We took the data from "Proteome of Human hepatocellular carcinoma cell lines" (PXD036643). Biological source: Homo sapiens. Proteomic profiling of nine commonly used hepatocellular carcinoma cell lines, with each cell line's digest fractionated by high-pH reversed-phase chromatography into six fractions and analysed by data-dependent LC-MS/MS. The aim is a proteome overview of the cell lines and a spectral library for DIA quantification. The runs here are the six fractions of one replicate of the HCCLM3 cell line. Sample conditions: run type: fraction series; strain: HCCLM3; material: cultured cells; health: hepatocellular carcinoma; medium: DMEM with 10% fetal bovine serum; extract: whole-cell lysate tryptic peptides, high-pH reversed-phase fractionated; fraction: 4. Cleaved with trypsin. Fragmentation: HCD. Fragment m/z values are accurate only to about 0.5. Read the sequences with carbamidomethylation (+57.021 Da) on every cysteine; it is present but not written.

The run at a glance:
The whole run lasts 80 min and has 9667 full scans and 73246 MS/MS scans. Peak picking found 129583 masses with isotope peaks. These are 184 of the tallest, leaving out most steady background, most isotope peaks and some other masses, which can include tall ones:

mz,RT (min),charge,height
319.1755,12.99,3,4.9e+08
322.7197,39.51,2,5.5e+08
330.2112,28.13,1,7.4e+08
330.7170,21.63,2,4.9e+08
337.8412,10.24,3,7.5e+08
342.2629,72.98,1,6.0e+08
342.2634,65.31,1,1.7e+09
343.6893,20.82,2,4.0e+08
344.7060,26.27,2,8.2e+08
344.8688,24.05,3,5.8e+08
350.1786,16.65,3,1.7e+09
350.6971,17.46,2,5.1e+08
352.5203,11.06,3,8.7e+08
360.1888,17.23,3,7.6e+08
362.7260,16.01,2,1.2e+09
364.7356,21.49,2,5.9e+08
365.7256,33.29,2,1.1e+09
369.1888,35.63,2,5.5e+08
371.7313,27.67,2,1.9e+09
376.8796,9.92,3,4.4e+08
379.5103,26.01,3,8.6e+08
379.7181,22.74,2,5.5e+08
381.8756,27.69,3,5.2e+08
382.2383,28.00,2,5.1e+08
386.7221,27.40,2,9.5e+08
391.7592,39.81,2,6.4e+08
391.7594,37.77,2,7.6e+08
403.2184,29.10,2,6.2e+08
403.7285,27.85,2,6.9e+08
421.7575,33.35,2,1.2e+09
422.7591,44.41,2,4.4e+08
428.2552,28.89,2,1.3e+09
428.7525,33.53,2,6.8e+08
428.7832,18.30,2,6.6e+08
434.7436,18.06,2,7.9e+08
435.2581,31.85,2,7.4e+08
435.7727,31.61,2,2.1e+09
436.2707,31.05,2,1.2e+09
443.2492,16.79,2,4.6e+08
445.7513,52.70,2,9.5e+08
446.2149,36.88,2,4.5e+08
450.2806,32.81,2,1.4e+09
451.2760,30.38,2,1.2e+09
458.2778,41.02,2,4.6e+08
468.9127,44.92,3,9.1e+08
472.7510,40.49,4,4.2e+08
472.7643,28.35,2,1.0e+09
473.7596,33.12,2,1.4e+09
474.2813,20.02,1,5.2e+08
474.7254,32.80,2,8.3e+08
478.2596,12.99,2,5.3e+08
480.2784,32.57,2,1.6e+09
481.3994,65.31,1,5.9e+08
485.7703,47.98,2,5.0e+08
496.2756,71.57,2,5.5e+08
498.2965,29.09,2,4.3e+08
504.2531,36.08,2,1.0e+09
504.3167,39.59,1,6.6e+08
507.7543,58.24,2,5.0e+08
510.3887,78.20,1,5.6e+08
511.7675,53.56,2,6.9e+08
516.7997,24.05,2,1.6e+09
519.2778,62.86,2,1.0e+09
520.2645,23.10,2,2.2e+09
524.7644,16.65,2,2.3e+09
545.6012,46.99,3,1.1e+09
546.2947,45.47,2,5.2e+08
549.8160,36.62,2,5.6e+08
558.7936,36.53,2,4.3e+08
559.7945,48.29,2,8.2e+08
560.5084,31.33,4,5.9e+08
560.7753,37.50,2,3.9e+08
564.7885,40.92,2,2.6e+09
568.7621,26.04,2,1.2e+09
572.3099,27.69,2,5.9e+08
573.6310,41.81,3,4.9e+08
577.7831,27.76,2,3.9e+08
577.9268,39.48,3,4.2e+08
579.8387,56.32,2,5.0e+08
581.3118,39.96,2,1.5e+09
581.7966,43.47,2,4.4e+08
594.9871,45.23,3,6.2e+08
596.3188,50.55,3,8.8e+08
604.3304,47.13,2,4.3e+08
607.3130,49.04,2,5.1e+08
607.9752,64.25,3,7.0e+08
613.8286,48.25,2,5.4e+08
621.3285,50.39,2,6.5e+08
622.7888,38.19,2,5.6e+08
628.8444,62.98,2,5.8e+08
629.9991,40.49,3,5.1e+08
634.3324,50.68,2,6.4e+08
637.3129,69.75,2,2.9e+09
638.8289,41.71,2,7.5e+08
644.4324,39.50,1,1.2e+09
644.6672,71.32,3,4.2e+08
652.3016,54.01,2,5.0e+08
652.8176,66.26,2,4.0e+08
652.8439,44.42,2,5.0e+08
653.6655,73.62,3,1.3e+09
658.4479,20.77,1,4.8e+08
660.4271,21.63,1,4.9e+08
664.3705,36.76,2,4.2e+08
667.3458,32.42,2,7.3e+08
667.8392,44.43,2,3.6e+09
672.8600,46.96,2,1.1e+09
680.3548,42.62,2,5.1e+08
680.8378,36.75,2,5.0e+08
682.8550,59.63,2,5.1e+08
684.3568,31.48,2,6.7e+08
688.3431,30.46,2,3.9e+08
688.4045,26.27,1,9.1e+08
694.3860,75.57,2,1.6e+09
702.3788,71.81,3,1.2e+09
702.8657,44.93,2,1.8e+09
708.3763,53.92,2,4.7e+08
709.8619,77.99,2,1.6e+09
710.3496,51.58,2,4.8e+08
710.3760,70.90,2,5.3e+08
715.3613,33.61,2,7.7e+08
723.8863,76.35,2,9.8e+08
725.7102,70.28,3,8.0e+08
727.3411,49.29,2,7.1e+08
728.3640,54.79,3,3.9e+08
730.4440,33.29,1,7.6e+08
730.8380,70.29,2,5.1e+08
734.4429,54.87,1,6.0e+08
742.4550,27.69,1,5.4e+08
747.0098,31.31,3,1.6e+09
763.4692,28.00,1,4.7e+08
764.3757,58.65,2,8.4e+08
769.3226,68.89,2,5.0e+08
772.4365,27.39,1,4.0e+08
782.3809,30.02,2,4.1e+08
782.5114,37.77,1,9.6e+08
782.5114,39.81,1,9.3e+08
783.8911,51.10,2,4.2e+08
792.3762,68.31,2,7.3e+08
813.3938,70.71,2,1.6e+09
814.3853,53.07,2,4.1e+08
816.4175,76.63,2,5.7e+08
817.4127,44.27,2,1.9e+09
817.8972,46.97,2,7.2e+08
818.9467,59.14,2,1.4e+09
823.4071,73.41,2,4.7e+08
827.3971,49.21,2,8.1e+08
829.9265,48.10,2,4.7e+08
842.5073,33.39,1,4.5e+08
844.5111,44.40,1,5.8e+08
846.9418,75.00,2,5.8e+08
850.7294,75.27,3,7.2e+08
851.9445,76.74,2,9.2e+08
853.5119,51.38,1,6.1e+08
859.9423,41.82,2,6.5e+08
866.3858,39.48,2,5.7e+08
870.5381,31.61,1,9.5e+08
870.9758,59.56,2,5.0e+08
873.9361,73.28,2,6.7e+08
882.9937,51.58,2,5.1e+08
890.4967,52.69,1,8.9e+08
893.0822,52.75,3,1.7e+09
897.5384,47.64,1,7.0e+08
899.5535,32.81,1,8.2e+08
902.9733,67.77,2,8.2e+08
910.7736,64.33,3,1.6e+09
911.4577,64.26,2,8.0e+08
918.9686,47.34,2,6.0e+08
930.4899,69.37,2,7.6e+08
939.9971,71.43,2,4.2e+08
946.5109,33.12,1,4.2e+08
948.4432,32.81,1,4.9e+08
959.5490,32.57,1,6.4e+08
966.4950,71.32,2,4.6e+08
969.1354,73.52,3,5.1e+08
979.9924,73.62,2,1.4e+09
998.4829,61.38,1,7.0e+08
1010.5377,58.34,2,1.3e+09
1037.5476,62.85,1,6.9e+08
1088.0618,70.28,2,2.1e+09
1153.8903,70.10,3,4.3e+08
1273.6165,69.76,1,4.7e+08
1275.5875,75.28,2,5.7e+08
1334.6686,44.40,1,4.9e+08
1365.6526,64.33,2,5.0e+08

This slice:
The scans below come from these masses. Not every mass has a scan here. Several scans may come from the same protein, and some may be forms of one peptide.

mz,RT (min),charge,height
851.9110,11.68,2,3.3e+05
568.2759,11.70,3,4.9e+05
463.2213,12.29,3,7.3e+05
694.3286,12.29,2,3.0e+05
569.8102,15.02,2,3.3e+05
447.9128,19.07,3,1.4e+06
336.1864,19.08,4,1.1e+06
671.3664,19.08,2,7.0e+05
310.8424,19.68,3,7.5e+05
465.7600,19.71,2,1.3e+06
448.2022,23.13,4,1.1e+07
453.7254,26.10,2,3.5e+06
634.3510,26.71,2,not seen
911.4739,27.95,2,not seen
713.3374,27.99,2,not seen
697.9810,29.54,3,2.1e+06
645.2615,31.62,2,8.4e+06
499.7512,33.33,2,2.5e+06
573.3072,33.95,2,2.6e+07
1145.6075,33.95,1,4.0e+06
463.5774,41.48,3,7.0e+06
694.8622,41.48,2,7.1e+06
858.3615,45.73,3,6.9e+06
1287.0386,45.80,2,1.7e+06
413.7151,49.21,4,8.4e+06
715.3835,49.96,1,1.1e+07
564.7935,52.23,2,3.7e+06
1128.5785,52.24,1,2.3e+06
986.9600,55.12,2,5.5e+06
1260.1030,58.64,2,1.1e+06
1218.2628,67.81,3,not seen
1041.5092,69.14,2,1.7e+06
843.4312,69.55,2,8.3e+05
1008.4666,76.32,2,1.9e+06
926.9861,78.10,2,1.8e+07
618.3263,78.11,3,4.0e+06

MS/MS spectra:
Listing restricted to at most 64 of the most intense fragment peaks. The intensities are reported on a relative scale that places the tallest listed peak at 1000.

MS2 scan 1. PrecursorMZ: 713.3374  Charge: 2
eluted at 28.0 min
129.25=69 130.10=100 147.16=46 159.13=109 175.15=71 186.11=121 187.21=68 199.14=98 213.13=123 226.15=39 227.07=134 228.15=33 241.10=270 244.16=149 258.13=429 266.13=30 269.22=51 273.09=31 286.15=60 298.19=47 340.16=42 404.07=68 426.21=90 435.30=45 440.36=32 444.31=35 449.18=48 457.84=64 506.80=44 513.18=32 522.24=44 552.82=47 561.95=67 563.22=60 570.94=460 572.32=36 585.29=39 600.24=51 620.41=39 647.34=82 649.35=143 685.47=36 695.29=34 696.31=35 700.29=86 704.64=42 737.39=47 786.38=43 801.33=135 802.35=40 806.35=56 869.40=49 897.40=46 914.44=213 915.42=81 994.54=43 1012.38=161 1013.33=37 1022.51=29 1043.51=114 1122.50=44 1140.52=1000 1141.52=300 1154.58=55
Possible identities: no reliable match

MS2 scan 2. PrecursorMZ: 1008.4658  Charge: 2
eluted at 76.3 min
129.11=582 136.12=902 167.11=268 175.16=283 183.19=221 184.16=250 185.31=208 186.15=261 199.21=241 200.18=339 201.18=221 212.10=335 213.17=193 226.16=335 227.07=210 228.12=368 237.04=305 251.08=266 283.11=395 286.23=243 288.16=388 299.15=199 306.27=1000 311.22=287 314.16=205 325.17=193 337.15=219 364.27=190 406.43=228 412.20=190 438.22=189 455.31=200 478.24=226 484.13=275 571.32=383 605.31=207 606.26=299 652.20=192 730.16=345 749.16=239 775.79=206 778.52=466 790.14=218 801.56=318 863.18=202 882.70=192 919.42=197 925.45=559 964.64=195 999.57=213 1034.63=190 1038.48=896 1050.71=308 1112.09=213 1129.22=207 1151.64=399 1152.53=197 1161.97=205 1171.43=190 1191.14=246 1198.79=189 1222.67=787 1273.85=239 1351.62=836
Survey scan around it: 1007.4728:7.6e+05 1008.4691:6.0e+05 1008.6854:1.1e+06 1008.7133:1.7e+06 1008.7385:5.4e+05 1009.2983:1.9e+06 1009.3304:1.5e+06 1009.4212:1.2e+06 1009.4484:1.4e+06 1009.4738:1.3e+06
Possible identities:
1) YTDDGLEAIIFTAQGDMR 0.99
Source protein: Replication factor C subunit 2 (RFC2, P35250)
Peaks accounted for: {"y1": 175.16, "y2": 306.27, "y4": 478.24, "y5": 606.26, "y7": 778.52, "y8": 925.45, "y9": 1038.48, "y10": 1151.64, "y11": 1222.67, "y12": 1351.62, "y2-H2O": 288.16, "a2": 237.04, "parent-H2O++": 999.57, "y10 M+1": 1152.53}

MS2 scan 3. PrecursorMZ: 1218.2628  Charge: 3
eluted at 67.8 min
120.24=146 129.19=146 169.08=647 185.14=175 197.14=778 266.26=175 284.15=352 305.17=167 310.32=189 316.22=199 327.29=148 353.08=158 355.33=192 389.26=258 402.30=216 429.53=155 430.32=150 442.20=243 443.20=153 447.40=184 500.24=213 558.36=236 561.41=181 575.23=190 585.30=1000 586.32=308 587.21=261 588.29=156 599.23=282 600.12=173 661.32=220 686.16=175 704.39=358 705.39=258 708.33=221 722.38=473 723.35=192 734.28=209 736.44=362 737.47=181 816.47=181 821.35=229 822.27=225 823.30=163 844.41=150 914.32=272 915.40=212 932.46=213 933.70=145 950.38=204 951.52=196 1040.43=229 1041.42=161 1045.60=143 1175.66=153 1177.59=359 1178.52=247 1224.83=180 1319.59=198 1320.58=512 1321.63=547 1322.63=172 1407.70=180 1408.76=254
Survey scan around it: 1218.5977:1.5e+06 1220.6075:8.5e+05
Possible identities:
1) GAGFNQNN[Deamidated]GAGSENFGLGVVPVSASPSSVEVHPVLEK 0.75
2) GAGFNQN[Deamidated]NGAGSENFGLGVVPVSASPSSVEVHPVLEK 0.15
3) other 0.10
Source protein: YTH domain-containing family protein 3 (YTHDF3, Q7Z739)
Peaks accounted for under the best match: {"y3": 389.26, "y5": 585.30, "y6": 722.38, "y7": 821.35, "y8": 950.38, "y12": 1320.58, "y13": 1407.70, "y24++": 1224.83, "y35+++": 1175.66, "b6": 575.23, "b14": 1319.59, "b10-H2O": 914.32, "b2 or y1-H2O": 129.19, "a7 or y12++": 661.32, "y13++ or y6-H2O": 704.39, "b10 or y8-H2O": 932.46, "immonium F": 120.24, "y5 M+1": 586.32, "y6 M+1": 723.35}

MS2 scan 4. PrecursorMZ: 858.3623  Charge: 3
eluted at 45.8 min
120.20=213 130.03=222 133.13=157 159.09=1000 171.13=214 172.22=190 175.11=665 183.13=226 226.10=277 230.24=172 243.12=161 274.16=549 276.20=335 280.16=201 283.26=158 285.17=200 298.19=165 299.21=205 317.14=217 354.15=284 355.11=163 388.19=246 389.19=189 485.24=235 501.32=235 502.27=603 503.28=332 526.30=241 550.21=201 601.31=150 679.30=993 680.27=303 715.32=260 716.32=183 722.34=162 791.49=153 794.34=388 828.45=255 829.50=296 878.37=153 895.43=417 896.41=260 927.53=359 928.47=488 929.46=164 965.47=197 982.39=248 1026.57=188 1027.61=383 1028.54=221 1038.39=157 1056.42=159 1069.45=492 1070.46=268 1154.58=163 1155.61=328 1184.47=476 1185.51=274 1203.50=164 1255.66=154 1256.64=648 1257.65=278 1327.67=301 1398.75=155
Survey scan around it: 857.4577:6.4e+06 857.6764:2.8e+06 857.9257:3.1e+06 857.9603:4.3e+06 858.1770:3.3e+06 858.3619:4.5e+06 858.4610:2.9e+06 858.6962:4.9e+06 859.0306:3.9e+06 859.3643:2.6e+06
Possible identities:
1) NGAGLHTASSCFWDSSTDGSCTVR 0.99
Source protein: Dynein light chain Tctex-type 1 (DYNLT1, P63172)
Peaks accounted for: {"y1": 175.11, "y2": 274.16, "y6": 679.30, "y7": 794.34, "y8": 895.43, "y9": 982.39, "y10": 1069.45, "y11": 1184.47, "b3": 243.12, "b6": 550.21, "b8": 722.34, "b11": 1056.42, "b12": 1203.50, "y9-NH3": 965.47, "b3-NH3": 226.10, "b11-H2O": 1038.39, "b10-H2O or y8-NH3": 878.37, "immonium F": 120.20, "immonium W": 159.09, "y6 M+1": 680.27, "y10 M+1": 1070.46}

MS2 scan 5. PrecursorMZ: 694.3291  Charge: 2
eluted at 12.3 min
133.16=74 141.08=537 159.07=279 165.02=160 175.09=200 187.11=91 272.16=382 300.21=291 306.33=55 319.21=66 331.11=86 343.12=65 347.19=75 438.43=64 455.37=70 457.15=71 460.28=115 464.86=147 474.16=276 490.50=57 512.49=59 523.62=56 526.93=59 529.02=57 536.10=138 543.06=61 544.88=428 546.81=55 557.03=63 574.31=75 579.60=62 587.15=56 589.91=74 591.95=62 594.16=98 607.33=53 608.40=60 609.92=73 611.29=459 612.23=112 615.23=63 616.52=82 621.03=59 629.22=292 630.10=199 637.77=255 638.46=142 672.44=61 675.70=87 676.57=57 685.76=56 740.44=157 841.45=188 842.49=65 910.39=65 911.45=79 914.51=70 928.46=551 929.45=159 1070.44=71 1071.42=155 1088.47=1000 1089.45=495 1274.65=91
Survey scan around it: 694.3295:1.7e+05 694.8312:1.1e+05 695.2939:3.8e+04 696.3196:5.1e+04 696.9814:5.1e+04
Possible identities:
1) IWCSTEHGNKR 0.99
Source protein: YTH domain-containing family protein 3 (YTHDF3, Q7Z739) (or a close relative)
Peaks accounted for: {"y1": 175.09, "y4": 474.16, "y5": 611.29, "y5++": 306.33, "y6": 740.44, "y7": 841.45, "y8": 928.46, "y8++": 464.86, "y9": 1088.47, "y9++": 544.88, "y10": 1274.65, "y10++": 637.77, "b2": 300.21, "b3": 460.28, "b7": 914.51, "y8-H2O": 910.39, "y8-NH3": 911.45, "y9-H2O": 1070.44, "y9-NH3": 1071.42, "a2": 272.16, "immonium W": 159.07, "y5 M+1": 612.23, "y7 M+1": 842.49, "y8 M+1": 929.45, "y9 M+1": 1089.45}

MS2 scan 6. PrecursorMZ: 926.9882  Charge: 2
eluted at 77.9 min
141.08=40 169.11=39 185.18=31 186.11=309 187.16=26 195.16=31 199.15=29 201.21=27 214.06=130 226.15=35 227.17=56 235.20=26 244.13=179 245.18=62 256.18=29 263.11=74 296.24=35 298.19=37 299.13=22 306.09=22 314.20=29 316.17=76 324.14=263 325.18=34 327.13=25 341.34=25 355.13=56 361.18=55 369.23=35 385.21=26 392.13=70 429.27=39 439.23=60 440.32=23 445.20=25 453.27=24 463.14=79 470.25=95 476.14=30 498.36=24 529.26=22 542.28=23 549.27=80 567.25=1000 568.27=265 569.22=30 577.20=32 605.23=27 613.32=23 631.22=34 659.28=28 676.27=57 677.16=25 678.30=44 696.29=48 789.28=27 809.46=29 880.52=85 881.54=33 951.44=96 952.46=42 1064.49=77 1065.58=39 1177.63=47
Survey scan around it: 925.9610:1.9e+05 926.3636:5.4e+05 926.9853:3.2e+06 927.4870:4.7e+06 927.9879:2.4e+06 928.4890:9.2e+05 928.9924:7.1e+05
Possible identities:
1) NVFDEAILAALEPPEPK 0.99
Source protein: Cell division control protein 42 homolog (CDC42, P60953)
Peaks accounted for: {"y2": 244.13, "y4": 470.25, "y5": 567.25, "y6": 696.29, "y7": 809.46, "y8": 880.52, "y9": 951.44, "y10": 1064.49, "y11": 1177.63, "b2": 214.06, "b3": 361.18, "b4": 476.14, "b5": 605.23, "b6": 676.27, "b7": 789.28, "y2-H2O": 226.15, "y2-NH3": 227.17, "y3-H2O": 355.13, "y4-NH3": 453.27, "y5-H2O": 549.27, "y6-H2O": 678.30, "b6-NH3": 659.28, "a2": 186.11, "a5": 577.20, "y5 M+1": 568.27, "b6 M+1": 677.16, "y8 M+1": 881.54, "y9 M+1": 952.46, "y10 M+1": 1065.58}

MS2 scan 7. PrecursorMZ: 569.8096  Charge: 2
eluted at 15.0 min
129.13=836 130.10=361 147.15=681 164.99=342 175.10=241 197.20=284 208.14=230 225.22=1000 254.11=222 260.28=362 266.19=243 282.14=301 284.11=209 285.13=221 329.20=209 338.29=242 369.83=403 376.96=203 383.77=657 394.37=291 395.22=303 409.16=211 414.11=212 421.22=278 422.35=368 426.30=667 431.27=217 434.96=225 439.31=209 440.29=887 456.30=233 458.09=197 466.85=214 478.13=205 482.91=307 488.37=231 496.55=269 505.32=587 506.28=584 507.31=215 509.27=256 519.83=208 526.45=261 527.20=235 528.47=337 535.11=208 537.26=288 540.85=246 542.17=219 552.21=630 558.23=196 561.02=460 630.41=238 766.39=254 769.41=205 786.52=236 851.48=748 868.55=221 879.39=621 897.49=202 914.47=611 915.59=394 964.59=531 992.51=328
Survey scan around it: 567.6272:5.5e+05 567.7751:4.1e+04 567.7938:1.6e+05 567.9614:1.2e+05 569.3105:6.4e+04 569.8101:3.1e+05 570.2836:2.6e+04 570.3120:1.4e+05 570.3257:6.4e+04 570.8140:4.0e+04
Possible identities:
1) SHQRPCLLK 0.99
Source protein: Aldehyde dehydrogenase family 3 member A2 (ALDH3A2, P51648)
Peaks accounted for: {"y1": 147.15, "y2": 260.28, "y5": 630.41, "y6": 786.52, "y7": 914.47, "y7++": 458.09, "y8++": 526.45, "b2": 225.22, "b4": 509.27, "b6": 766.39, "b6++": 383.77, "b7": 879.39, "b7++": 440.29, "b8": 992.51, "y1-H2O": 129.13, "y6-NH3": 769.41, "y7-NH3": 897.49, "a2": 197.20, "parent-H2O++": 561.02, "y7 M+1": 915.59}

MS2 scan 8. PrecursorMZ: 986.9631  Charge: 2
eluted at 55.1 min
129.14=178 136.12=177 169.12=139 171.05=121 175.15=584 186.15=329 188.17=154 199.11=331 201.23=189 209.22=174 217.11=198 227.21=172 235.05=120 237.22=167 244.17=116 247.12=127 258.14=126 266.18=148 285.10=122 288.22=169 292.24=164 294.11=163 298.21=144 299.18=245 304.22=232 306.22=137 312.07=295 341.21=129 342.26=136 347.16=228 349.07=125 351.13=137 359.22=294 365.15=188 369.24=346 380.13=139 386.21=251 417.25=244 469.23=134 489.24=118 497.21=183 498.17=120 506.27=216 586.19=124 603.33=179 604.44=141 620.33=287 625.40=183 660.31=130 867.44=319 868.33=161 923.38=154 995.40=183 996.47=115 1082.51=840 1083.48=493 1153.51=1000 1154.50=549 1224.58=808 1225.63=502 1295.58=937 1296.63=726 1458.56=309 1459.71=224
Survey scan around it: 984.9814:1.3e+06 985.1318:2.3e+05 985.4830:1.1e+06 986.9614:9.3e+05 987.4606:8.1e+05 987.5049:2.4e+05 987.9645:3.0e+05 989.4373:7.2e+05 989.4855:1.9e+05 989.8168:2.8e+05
Possible identities:
1) ESLGQYAAASQSCNFALR 0.99
Source protein: N-alpha-acetyltransferase 25, NatB auxiliary subunit (NAA25, Q14CX7)
Peaks accounted for: {"y1": 175.15, "y2": 288.22, "y3": 359.22, "y4": 506.27, "y5": 620.33, "y7": 867.44, "y8": 995.40, "y9": 1082.51, "y10": 1153.51, "y11": 1224.58, "y12": 1295.58, "y13": 1458.56, "b2": 217.11, "y3-H2O": 341.21, "y3-NH3": 342.26, "y4-NH3": 489.24, "y5-NH3": 603.33, "b2-H2O": 199.11, "b3-H2O": 312.07, "b4-H2O": 369.24, "b5-H2O": 497.21, "b6-H2O": 660.31, "immonium Y": 136.12, "y7 M+1": 868.33, "y8 M+1": 996.47, "y9 M+1": 1083.48, "y10 M+1": 1154.50, "y11 M+1": 1225.63, "y12 M+1": 1296.63, "y13 M+1": 1459.71}

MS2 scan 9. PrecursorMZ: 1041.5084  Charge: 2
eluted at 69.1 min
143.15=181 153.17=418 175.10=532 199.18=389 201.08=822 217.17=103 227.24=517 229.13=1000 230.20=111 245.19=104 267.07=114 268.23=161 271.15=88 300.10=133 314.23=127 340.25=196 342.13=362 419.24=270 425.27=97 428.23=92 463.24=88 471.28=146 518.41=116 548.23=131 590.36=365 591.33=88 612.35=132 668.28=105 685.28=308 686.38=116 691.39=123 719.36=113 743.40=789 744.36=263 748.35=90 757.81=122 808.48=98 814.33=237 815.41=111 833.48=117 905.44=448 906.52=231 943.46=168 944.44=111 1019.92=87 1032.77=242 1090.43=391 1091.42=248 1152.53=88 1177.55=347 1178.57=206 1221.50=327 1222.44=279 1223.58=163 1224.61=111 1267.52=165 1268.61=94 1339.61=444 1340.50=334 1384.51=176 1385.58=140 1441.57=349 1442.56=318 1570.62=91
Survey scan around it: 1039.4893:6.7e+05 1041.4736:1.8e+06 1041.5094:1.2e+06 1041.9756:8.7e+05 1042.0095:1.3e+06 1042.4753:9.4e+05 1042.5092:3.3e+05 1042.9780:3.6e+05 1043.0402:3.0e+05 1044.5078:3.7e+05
Possible identities:
1) IIILDEADSMTDGAQQALR plus a sodium ion in place of a proton (+21.982 Da), site not determined 0.90
Source protein: Replication factor C subunit 2 (RFC2, P35250)
Peaks accounted for: {"y1": 175.10, "y6": 686.38, "y7": 743.40, "y10": 1090.43, "y11": 1177.55, "b2": 227.24, "b3": 340.25, "b5": 590.36, "b6": 719.36, "b8": 905.44, "b11": 1224.61, "b12": 1339.61, "y2-NH3": 271.15, "y6-H2O": 668.28, "y9-H2O++": 471.28, "a2": 199.18, "a4": 425.27, "a6": 691.39, "parent-H2O++": 1032.77, "b5 M+1": 591.33, "y7 M+1": 744.36, "b8 M+1": 906.52, "y10 M+1": 1091.42, "y11 M+1": 1178.57, "b12 M+1": 1340.50}

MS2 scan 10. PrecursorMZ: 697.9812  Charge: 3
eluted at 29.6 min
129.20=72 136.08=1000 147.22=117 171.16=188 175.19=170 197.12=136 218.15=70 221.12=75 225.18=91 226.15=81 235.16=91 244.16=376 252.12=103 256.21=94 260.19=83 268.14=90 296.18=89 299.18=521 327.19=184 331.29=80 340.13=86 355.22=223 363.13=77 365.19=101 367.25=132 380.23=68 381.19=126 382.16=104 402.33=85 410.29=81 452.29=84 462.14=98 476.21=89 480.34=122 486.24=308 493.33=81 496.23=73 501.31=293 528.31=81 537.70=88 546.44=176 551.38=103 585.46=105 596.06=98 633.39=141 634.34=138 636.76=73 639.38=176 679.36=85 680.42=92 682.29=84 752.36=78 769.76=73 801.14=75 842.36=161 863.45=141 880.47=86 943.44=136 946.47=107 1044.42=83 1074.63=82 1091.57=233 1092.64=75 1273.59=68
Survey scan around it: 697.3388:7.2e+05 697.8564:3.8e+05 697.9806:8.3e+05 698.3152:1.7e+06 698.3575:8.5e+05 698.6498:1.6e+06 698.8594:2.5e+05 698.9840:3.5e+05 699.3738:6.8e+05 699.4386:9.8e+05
Possible identities:
1) YYINHQTQTTCWDHPK 0.99
Source protein: Utrophin (UTRN, P46939)
Peaks accounted for: {"y1": 147.22, "y2": 244.16, "y3": 381.19, "y4": 496.23, "y5": 682.29, "y6": 842.36, "y7": 943.44, "y8": 1044.42, "y10": 1273.59, "y12++": 769.76, "b2": 327.19, "b6++": 410.29, "y1-H2O": 129.20, "y3-H2O": 363.13, "a2": 299.18, "immonium Y": 136.08}

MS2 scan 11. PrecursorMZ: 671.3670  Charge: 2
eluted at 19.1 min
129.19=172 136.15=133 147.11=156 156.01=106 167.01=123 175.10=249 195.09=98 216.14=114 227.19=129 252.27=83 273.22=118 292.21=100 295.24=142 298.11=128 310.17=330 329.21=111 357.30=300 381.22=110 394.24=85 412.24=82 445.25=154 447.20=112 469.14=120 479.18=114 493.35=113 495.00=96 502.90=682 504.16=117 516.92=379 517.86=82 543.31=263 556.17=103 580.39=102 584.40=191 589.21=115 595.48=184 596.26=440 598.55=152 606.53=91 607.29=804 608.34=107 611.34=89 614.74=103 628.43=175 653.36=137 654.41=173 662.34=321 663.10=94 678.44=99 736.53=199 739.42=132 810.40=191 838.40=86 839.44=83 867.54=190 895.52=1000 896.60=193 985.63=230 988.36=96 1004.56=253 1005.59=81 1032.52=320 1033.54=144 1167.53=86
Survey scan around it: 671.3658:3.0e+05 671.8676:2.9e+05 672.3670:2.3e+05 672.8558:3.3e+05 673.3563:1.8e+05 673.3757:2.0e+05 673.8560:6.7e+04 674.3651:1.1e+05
Possible identities:
1) ISRPPTSVGHYK 0.99
Source protein: Beta-1,4-galactosyltransferase 3 (B4GALT3, O60512)
Peaks accounted for: {"y1": 147.11, "y2": 310.17, "y3": 447.20, "y4": 504.16, "y9": 985.63, "y9++": 493.35, "b3": 357.30, "b7": 739.42, "b8": 838.40, "b9": 895.52, "b10": 1032.52, "b10++": 516.92, "y1-H2O": 129.19, "y2-H2O": 292.21, "a3": 329.21, "a9": 867.54, "a10": 1004.56, "parent-H2O++": 662.34, "immonium Y": 136.15, "b9 M+1": 896.60, "b10 M+1": 1033.54}

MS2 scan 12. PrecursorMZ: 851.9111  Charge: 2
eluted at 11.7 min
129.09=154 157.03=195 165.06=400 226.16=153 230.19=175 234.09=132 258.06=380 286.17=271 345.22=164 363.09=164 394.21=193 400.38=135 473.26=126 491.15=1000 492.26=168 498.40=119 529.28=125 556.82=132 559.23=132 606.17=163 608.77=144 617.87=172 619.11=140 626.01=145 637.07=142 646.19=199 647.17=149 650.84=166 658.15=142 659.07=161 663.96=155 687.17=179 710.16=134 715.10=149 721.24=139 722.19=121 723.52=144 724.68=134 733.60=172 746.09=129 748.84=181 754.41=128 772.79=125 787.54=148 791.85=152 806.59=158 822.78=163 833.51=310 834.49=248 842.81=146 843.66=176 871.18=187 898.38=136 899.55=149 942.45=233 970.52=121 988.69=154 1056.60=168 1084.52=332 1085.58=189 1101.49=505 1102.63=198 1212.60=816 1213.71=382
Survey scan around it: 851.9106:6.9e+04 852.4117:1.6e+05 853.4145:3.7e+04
Possible identities:
1) [Acetyl]-SRPSSTGPSANKPCSK 0.99
Source protein: E3 ubiquitin-protein ligase SIAH2 (SIAH2, O43255)
Peaks accounted for: {"y2": 234.09, "y3": 394.21, "y4": 491.15, "b2": 286.17, "b9": 899.55, "b10": 970.52, "b11": 1084.52, "b12": 1212.60, "y1-H2O": 129.09, "y4-H2O": 473.26, "a2": 258.06, "a5": 529.28, "a10": 942.45, "parent-H2O++": 842.81, "y4 M+1": 492.26, "b11 M+1": 1085.58, "b12 M+1": 1213.71}

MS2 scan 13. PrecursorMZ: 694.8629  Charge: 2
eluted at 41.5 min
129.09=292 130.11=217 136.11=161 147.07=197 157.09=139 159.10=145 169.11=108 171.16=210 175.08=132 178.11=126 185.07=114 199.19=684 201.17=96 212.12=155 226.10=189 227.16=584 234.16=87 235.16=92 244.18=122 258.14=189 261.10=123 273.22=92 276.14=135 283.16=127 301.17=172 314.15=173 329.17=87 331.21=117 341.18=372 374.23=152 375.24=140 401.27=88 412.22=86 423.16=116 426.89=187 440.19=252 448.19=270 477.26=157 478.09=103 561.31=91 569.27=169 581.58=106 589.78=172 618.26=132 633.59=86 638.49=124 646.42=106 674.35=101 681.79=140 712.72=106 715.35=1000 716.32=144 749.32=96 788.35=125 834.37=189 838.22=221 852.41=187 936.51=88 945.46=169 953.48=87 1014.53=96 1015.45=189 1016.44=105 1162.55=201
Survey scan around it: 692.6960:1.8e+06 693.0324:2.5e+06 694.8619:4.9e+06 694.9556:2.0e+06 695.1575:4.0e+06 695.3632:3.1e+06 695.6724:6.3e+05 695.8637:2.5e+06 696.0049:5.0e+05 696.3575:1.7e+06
Possible identities:
1) ILFYHPNEVEK 0.99
Source protein: Vacuolar fusion protein CCZ1 homolog (CCZ1, P86791)
Peaks accounted for: {"y1": 147.07, "y2": 276.14, "y3": 375.24, "y5": 618.26, "y6": 715.35, "y7": 852.41, "y7++": 426.89, "y8": 1015.45, "y9": 1162.55, "y10++": 638.49, "b2": 227.16, "b3": 374.23, "b5": 674.35, "b8": 1014.53, "y1-H2O": 129.09, "y2-H2O": 258.14, "y7-H2O": 834.37, "a2": 199.19, "immonium Y": 136.11, "y6 M+1": 716.32, "y8 M+1": 1016.44}

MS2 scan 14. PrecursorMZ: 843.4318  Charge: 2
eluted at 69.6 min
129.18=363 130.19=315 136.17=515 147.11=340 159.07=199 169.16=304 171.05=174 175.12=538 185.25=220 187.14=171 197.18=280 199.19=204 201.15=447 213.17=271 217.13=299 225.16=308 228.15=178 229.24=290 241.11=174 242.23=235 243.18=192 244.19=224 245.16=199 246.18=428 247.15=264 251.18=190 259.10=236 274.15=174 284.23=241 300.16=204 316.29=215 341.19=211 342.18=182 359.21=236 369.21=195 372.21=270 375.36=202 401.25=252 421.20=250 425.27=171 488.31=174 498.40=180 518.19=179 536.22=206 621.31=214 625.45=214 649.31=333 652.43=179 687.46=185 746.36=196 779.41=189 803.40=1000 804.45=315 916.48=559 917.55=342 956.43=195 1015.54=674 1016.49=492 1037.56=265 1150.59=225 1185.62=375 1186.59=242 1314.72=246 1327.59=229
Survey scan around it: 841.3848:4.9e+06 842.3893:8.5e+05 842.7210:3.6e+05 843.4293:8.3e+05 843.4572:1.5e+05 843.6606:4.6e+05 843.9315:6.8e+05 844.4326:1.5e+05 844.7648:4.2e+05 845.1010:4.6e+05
Possible identities:
1) DPVSHICFIEEIVK 0.99
Source protein: Conserved oligomeric Golgi complex subunit 5 (COG5, Q9UP83)
Peaks accounted for: {"y1": 147.11, "y2": 246.18, "y3": 359.21, "y4": 488.31, "y8": 1037.56, "y9": 1150.59, "b2": 213.17, "b5": 536.22, "b6": 649.31, "b8": 956.43, "b11": 1327.59, "y1-H2O": 129.18, "y2-H2O": 228.15, "y2-NH3": 229.24, "y3-H2O": 341.19, "b5-H2O": 518.19, "a3": 284.23, "a6": 621.31}

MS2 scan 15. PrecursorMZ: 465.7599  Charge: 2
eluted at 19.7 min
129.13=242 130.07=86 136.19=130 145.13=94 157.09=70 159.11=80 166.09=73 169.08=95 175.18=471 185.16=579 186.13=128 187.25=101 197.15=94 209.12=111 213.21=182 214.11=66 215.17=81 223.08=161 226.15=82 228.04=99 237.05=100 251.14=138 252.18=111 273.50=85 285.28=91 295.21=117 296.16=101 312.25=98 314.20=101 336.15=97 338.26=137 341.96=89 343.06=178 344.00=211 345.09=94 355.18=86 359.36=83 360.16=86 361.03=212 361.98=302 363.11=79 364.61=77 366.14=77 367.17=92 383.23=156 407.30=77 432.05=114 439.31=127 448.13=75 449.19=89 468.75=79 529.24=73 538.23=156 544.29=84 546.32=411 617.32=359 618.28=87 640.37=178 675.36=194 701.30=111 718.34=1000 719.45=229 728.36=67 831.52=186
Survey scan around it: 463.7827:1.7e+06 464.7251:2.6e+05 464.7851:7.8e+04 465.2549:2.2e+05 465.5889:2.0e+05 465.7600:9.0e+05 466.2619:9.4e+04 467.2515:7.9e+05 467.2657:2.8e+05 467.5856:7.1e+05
Possible identities:
1) VLTAYAHR 0.99
Source protein: TBC1 domain family member 8 (TBC1D8, O95759)
Peaks accounted for: {"y1": 175.18, "y2": 312.25, "y3": 383.23, "y4": 546.32, "y5": 617.32, "y6": 718.34, "y7": 831.52, "b2": 213.21, "b3": 314.20, "y1-H2O": 157.09, "y2-NH3": 295.21, "y3-NH3": 366.14, "y4-NH3": 529.24, "y7-H2O++": 407.30, "b4-H2O": 367.17, "a2": 185.16, "a7": 728.36, "immonium Y": 136.19, "y5 M+1": 618.28, "y6 M+1": 719.45}

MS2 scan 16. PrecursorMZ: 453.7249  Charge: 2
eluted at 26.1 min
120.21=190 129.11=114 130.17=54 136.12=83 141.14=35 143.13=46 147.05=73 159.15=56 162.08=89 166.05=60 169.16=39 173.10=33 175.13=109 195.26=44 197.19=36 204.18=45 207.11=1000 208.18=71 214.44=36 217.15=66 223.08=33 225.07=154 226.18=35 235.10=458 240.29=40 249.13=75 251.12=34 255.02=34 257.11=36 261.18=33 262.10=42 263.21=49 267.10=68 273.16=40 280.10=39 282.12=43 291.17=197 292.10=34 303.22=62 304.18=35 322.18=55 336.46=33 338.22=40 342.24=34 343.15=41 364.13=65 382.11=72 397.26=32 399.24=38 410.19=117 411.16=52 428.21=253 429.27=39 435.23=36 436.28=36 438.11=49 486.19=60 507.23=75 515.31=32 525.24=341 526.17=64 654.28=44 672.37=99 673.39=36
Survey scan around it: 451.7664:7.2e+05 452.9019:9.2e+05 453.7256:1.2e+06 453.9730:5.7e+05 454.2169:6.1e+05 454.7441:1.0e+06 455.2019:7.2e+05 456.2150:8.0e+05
Possible identities:
1) SFFPHSGK 0.99
Source protein: Uncharacterized protein C8orf76 (C8orf76, Q96K31) (or a close relative)
Peaks accounted for: {"y1": 147.05, "y2": 204.18, "y3": 291.17, "y4": 428.21, "y5": 525.24, "y6": 672.37, "b2": 235.10, "b3": 382.11, "y1-H2O": 129.11, "y3-H2O": 273.16, "y5-H2O": 507.23, "y6-H2O": 654.28, "b2-H2O": 217.15, "b3-H2O": 364.13, "a2": 207.11, "y4-H2O or y7++": 410.19, "immonium F": 120.21, "y4 M+1": 429.27, "y5 M+1": 526.17, "y6 M+1": 673.39}

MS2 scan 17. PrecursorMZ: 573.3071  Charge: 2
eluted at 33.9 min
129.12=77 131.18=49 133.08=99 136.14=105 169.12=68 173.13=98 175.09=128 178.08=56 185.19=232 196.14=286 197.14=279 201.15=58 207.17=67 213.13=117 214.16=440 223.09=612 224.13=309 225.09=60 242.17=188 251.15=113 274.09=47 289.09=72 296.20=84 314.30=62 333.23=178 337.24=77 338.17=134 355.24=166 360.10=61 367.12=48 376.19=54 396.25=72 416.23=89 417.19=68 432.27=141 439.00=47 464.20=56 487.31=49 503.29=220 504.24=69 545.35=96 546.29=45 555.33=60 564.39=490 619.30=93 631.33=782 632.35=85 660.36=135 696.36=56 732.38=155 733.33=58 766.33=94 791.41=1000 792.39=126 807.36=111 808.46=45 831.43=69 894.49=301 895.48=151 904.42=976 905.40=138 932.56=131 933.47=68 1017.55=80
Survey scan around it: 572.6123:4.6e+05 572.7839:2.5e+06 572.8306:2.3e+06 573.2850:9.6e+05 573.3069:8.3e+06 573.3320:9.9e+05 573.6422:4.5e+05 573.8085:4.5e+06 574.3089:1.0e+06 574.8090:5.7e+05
Possible identities:
1) QLLCGAAVGTR 0.99
Source protein: Inosine-5'-monophosphate dehydrogenase 1 (IMPDH1, P20839)
Peaks accounted for: {"y1": 175.09, "y3": 333.23, "y4": 432.27, "y5": 503.29, "y7": 631.33, "y8": 791.41, "y8++": 396.25, "y9": 904.42, "y10": 1017.55, "b2": 242.17, "b3": 355.24, "b3-H2O": 337.24, "b3-NH3": 338.17, "b5-NH3": 555.33, "b7-H2O": 696.36, "a2": 214.16, "a4": 487.31, "parent-H2O++": 564.39, "y5 M+1": 504.24, "y7 M+1": 632.35, "y8 M+1": 792.39, "y9 M+1": 905.40}

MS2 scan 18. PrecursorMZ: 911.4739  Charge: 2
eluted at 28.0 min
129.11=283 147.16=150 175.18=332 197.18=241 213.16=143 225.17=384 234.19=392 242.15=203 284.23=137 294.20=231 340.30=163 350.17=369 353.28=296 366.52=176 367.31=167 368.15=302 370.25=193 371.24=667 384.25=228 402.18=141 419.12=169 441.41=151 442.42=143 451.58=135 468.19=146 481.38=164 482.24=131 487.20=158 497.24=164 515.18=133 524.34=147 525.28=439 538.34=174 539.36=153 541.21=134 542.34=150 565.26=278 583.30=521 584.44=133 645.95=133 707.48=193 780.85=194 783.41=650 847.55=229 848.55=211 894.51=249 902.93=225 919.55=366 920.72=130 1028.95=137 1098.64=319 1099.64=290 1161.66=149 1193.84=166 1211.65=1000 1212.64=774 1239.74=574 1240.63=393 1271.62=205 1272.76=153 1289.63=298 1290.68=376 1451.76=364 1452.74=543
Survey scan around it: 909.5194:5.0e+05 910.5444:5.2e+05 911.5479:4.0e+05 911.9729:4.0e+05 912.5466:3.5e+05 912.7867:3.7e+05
Possible identities:
1) TGSSSLPGRPSVIPDHSK 0.90
Source protein: Ubiquitin carboxyl-terminal hydrolase 36 (USP36, Q9P275)
Peaks accounted for: {"y1": 147.16, "y2": 234.19, "y3": 371.24, "y5": 583.30, "y12": 1289.63, "b13": 1239.74, "b15": 1451.76, "y1-H2O": 129.11, "y3-H2O": 353.28, "y4-H2O": 468.19, "y5-H2O": 565.26, "b5-H2O": 402.18, "b6-H2O": 515.18, "y5 M+1": 584.44, "b13 M+1": 1240.63}

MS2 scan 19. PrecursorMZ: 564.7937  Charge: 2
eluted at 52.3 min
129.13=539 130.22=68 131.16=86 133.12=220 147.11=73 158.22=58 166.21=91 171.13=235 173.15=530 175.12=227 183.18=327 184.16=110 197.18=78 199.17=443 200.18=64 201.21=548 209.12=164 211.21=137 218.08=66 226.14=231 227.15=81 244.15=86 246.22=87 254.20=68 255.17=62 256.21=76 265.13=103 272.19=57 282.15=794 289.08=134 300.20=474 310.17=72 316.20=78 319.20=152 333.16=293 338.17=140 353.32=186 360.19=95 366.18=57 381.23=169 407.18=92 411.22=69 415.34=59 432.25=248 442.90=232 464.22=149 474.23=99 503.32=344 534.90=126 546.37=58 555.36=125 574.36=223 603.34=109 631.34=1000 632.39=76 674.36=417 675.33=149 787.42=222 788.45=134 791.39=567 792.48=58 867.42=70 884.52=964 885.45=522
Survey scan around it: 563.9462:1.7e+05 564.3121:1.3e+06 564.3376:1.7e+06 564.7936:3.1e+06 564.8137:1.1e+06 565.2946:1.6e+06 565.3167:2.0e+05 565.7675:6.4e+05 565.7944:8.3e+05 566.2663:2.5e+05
Relative to scan 17, this peptide measures about 17.03 Da lighter. Shared peaks include that scan's y1, y3, y4, y5, y7 and y8. Shifted by that mass: that scan's b3 to 338.17.
Possible identities:
1) [Gln->pyro-Glu]-QLLCGAAVGTR 0.99
Source protein: Inosine-5'-monophosphate dehydrogenase 1 (IMPDH1, P20839)
Peaks accounted for: {"y1": 175.12, "y3": 333.16, "y4": 432.25, "y5": 503.32, "y6": 574.36, "y7": 631.34, "y8": 791.39, "b3": 338.17, "b5": 555.36, "y1-NH3": 158.22, "y4-NH3": 415.34, "a2": 197.18, "a3": 310.17, "y7 M+1": 632.39, "y8 M+1": 792.48}

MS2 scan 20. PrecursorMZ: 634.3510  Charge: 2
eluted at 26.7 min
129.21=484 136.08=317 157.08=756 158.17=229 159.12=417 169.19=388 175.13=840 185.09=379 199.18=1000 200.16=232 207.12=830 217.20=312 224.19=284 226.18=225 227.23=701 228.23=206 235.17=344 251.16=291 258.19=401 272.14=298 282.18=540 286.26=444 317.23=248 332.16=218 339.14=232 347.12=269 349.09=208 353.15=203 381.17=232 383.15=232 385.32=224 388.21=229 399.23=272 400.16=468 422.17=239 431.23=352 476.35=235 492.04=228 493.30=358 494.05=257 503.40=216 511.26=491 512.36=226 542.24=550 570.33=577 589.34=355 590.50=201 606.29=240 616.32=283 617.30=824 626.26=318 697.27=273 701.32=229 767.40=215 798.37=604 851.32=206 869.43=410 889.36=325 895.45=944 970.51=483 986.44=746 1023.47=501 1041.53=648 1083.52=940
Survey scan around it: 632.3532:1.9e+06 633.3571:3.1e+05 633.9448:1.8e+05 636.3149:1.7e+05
Possible identities:
1) LLATATAN[Deamidated]GHGLK 0.98
Source protein: Ubiquitin carboxyl-terminal hydrolase 36 (USP36, Q9P275)
Peaks accounted for: {"y3": 317.23, "y5": 511.26, "y6": 626.26, "y7": 697.27, "y7++": 349.09, "y8": 798.37, "y8++": 400.16, "y9": 869.43, "y10": 970.51, "y11": 1041.53, "b2": 227.23, "b4": 399.23, "b10++": 476.35, "y5-H2O": 493.30, "b4-H2O": 381.17, "a2": 199.18, "y5 M+1": 512.36}

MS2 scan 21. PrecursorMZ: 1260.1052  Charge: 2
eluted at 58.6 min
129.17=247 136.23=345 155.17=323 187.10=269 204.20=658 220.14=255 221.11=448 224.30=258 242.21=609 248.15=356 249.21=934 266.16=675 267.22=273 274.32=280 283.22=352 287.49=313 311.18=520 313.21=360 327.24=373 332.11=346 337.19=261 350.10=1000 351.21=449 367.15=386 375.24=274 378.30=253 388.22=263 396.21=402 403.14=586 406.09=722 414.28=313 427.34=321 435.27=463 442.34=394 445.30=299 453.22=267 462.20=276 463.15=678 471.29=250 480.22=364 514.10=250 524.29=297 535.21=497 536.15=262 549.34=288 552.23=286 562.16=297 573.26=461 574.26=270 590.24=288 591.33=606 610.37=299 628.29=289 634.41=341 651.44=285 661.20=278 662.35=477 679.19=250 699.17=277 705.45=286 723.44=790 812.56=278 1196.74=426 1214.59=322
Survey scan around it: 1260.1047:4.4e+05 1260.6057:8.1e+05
Possible identities:
1) QHTLQAPGSISSVCLELYESDGK 0.90
Source protein: Heat shock 70 kDa protein 14 (HSPA14, Q0VDF9)
Peaks accounted for: {"y2": 204.20, "y4": 406.09, "y5": 535.21, "b2": 266.16, "b3": 367.15, "b4": 480.22, "b6": 679.19, "y1-H2O": 129.17, "y2-NH3": 187.10, "y4-H2O": 388.22, "b2-H2O": 248.15, "b3-NH3": 350.10, "b4-H2O": 462.20, "b5-H2O": 590.24, "b6-H2O": 661.20, "b6-NH3": 662.35, "a6": 651.44, "immonium Y": 136.23}

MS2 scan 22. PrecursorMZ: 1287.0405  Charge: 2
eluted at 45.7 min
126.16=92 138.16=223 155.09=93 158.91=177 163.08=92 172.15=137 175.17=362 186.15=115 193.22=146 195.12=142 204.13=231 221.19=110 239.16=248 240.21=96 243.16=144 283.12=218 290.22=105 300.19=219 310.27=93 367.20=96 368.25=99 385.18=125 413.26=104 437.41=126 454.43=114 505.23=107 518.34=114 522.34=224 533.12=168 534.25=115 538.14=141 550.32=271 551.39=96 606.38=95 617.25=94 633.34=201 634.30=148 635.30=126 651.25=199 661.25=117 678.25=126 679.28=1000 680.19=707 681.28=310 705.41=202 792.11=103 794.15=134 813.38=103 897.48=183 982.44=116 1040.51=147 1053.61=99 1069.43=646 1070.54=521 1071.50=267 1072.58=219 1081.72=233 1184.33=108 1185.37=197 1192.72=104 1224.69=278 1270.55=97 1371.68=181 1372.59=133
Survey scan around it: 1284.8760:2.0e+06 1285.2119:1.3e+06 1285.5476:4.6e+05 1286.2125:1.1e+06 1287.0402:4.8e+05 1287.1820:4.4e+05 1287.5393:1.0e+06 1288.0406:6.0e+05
The same neutral mass as scan 4, at another charge and at about the same time. Shared peaks include scan 4's b3, b6, y1, y6, y9 and y10.
Possible identities:
1) NGAGLHTASSCFWDSSTDGSCTVR 0.99
Source protein: Dynein light chain Tctex-type 1 (DYNLT1, P63172)
Peaks accounted for: {"y1": 175.17, "y6": 679.28, "y9": 982.44, "y10": 1069.43, "b2": 172.15, "b3": 243.16, "b4": 300.19, "b5": 413.26, "b6": 550.32, "b7": 651.25, "b2-NH3": 155.09, "b4-NH3": 283.12, "b7-H2O": 633.34, "b8-NH3": 705.41, "b13-H2O": 1371.68, "a5": 385.18, "a6": 522.34, "b6 M+1": 551.39, "y10 M+1": 1070.54}

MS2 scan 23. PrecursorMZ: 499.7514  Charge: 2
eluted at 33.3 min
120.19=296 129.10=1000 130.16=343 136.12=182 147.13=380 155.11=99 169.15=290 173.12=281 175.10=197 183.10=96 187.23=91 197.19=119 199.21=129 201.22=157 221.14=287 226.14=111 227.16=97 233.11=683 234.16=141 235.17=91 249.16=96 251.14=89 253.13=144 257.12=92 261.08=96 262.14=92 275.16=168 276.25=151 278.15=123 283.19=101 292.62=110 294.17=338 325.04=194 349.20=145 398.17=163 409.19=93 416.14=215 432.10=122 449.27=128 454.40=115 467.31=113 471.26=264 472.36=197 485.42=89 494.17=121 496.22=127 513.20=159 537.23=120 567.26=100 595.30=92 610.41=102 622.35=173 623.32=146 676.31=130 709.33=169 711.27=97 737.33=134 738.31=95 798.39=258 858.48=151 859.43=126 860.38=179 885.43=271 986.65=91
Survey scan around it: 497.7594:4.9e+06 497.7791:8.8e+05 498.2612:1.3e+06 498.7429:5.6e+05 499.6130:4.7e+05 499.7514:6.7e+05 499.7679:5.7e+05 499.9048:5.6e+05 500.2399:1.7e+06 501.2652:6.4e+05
Possible identities:
1) LSSTNFAMK 0.99
Source protein: Uncharacterized protein C8orf76 (C8orf76, Q96K31) (or a close relative)
Peaks accounted for: {"y1": 147.13, "y2": 278.15, "y3": 349.20, "y4": 496.22, "y5": 610.41, "y6": 711.27, "y7": 798.39, "y8": 885.43, "b2": 201.22, "y1-H2O": 129.10, "b2-H2O": 183.10, "a2": 173.12, "immonium F": 120.19}

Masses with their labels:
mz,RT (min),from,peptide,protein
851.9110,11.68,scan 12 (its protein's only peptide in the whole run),[Acetyl]-SRPSSTGPSANKPCSK,SIAH2 (rests on one peptide)
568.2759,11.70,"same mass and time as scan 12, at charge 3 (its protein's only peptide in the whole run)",[Acetyl]-SRPSSTGPSANKPCSK,SIAH2 (rests on one peptide)
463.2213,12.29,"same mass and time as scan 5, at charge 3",IWCSTEHGNKR,YTHDF3 (or a close relative)
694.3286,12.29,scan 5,IWCSTEHGNKR,YTHDF3 (or a close relative)
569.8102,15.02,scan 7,SHQRPCLLK,ALDH3A2
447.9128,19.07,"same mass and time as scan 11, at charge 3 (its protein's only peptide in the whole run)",ISRPPTSVGHYK,B4GALT3 (rests on one peptide)
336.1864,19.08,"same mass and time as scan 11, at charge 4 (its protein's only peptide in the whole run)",ISRPPTSVGHYK,B4GALT3 (rests on one peptide)
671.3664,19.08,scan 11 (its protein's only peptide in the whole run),ISRPPTSVGHYK,B4GALT3 (rests on one peptide)
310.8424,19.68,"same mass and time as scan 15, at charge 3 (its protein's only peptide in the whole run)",VLTAYAHR,TBC1D8 (rests on one peptide)
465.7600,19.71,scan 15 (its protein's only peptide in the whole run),VLTAYAHR,TBC1D8 (rests on one peptide)
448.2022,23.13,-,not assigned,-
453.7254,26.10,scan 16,SFFPHSGK,C8orf76 (or a close relative)
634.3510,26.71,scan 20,LLATATAN[Deamidated]GHGLK,USP36
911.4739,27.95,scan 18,TGSSSLPGRPSVIPDHSK,USP36
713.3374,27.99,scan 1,not assigned,-
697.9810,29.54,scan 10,YYINHQTQTTCWDHPK,UTRN
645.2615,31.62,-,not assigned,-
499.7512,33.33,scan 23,LSSTNFAMK,C8orf76 (or a close relative)
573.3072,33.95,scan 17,QLLCGAAVGTR,IMPDH1
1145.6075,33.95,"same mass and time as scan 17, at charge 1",QLLCGAAVGTR,IMPDH1
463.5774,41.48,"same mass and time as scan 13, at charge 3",ILFYHPNEVEK,CCZ1
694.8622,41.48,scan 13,ILFYHPNEVEK,CCZ1
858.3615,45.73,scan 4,NGAGLHTASSCFWDSSTDGSCTVR,DYNLT1
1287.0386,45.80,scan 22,NGAGLHTASSCFWDSSTDGSCTVR,DYNLT1
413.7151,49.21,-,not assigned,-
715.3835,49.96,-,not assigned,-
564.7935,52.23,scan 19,[Gln->pyro-Glu]-QLLCGAAVGTR,IMPDH1
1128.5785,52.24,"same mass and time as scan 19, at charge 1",[Gln->pyro-Glu]-QLLCGAAVGTR,IMPDH1
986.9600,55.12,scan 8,ESLGQYAAASQSCNFALR,NAA25
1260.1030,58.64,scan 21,QHTLQAPGSISSVCLELYESDGK,HSPA14
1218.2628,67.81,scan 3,GAGFNQNN[Deamidated]GAGSENFGLGVVPVSASPSSVEVHPVLEK (site uncertain),YTHDF3
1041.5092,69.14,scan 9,"IIILDEADSMTDGAQQALR and a sodium ion in place of a proton (+21.982 Da), position not fixed by the fragments",RFC2
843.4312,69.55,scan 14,DPVSHICFIEEIVK,COG5
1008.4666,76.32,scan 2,YTDDGLEAIIFTAQGDMR,RFC2
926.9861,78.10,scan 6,NVFDEAILAALEPPEPK,CDC42
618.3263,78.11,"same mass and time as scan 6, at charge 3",NVFDEAILAALEPPEPK,CDC42

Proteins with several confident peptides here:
- Scans 2 and 9: 2 peptides of Replication factor C subunit 2 (RFC2, P35250). These scans cover residues 137-155 and 213-230 of its 354 residues.
- Scans 3 and 5: 2 peptides of YTH domain-containing family protein 3 (YTHDF3, Q7Z739). These scans cover residues 361-397 and 437-447 of its 585 residues. 1 of the peptides could also come from a close relative.
- Scans 16 and 23: 2 peptides of Uncharacterized protein C8orf76 (C8orf76, Q96K31). These scans cover residues 84-92 and 203-210 of its 380 residues. Each could also come from a close relative.
- Scans 18 and 20: 2 peptides of Ubiquitin carboxyl-terminal hydrolase 36 (USP36, Q9P275). These scans cover residues 437-454 and 585-597 of its 1123 residues.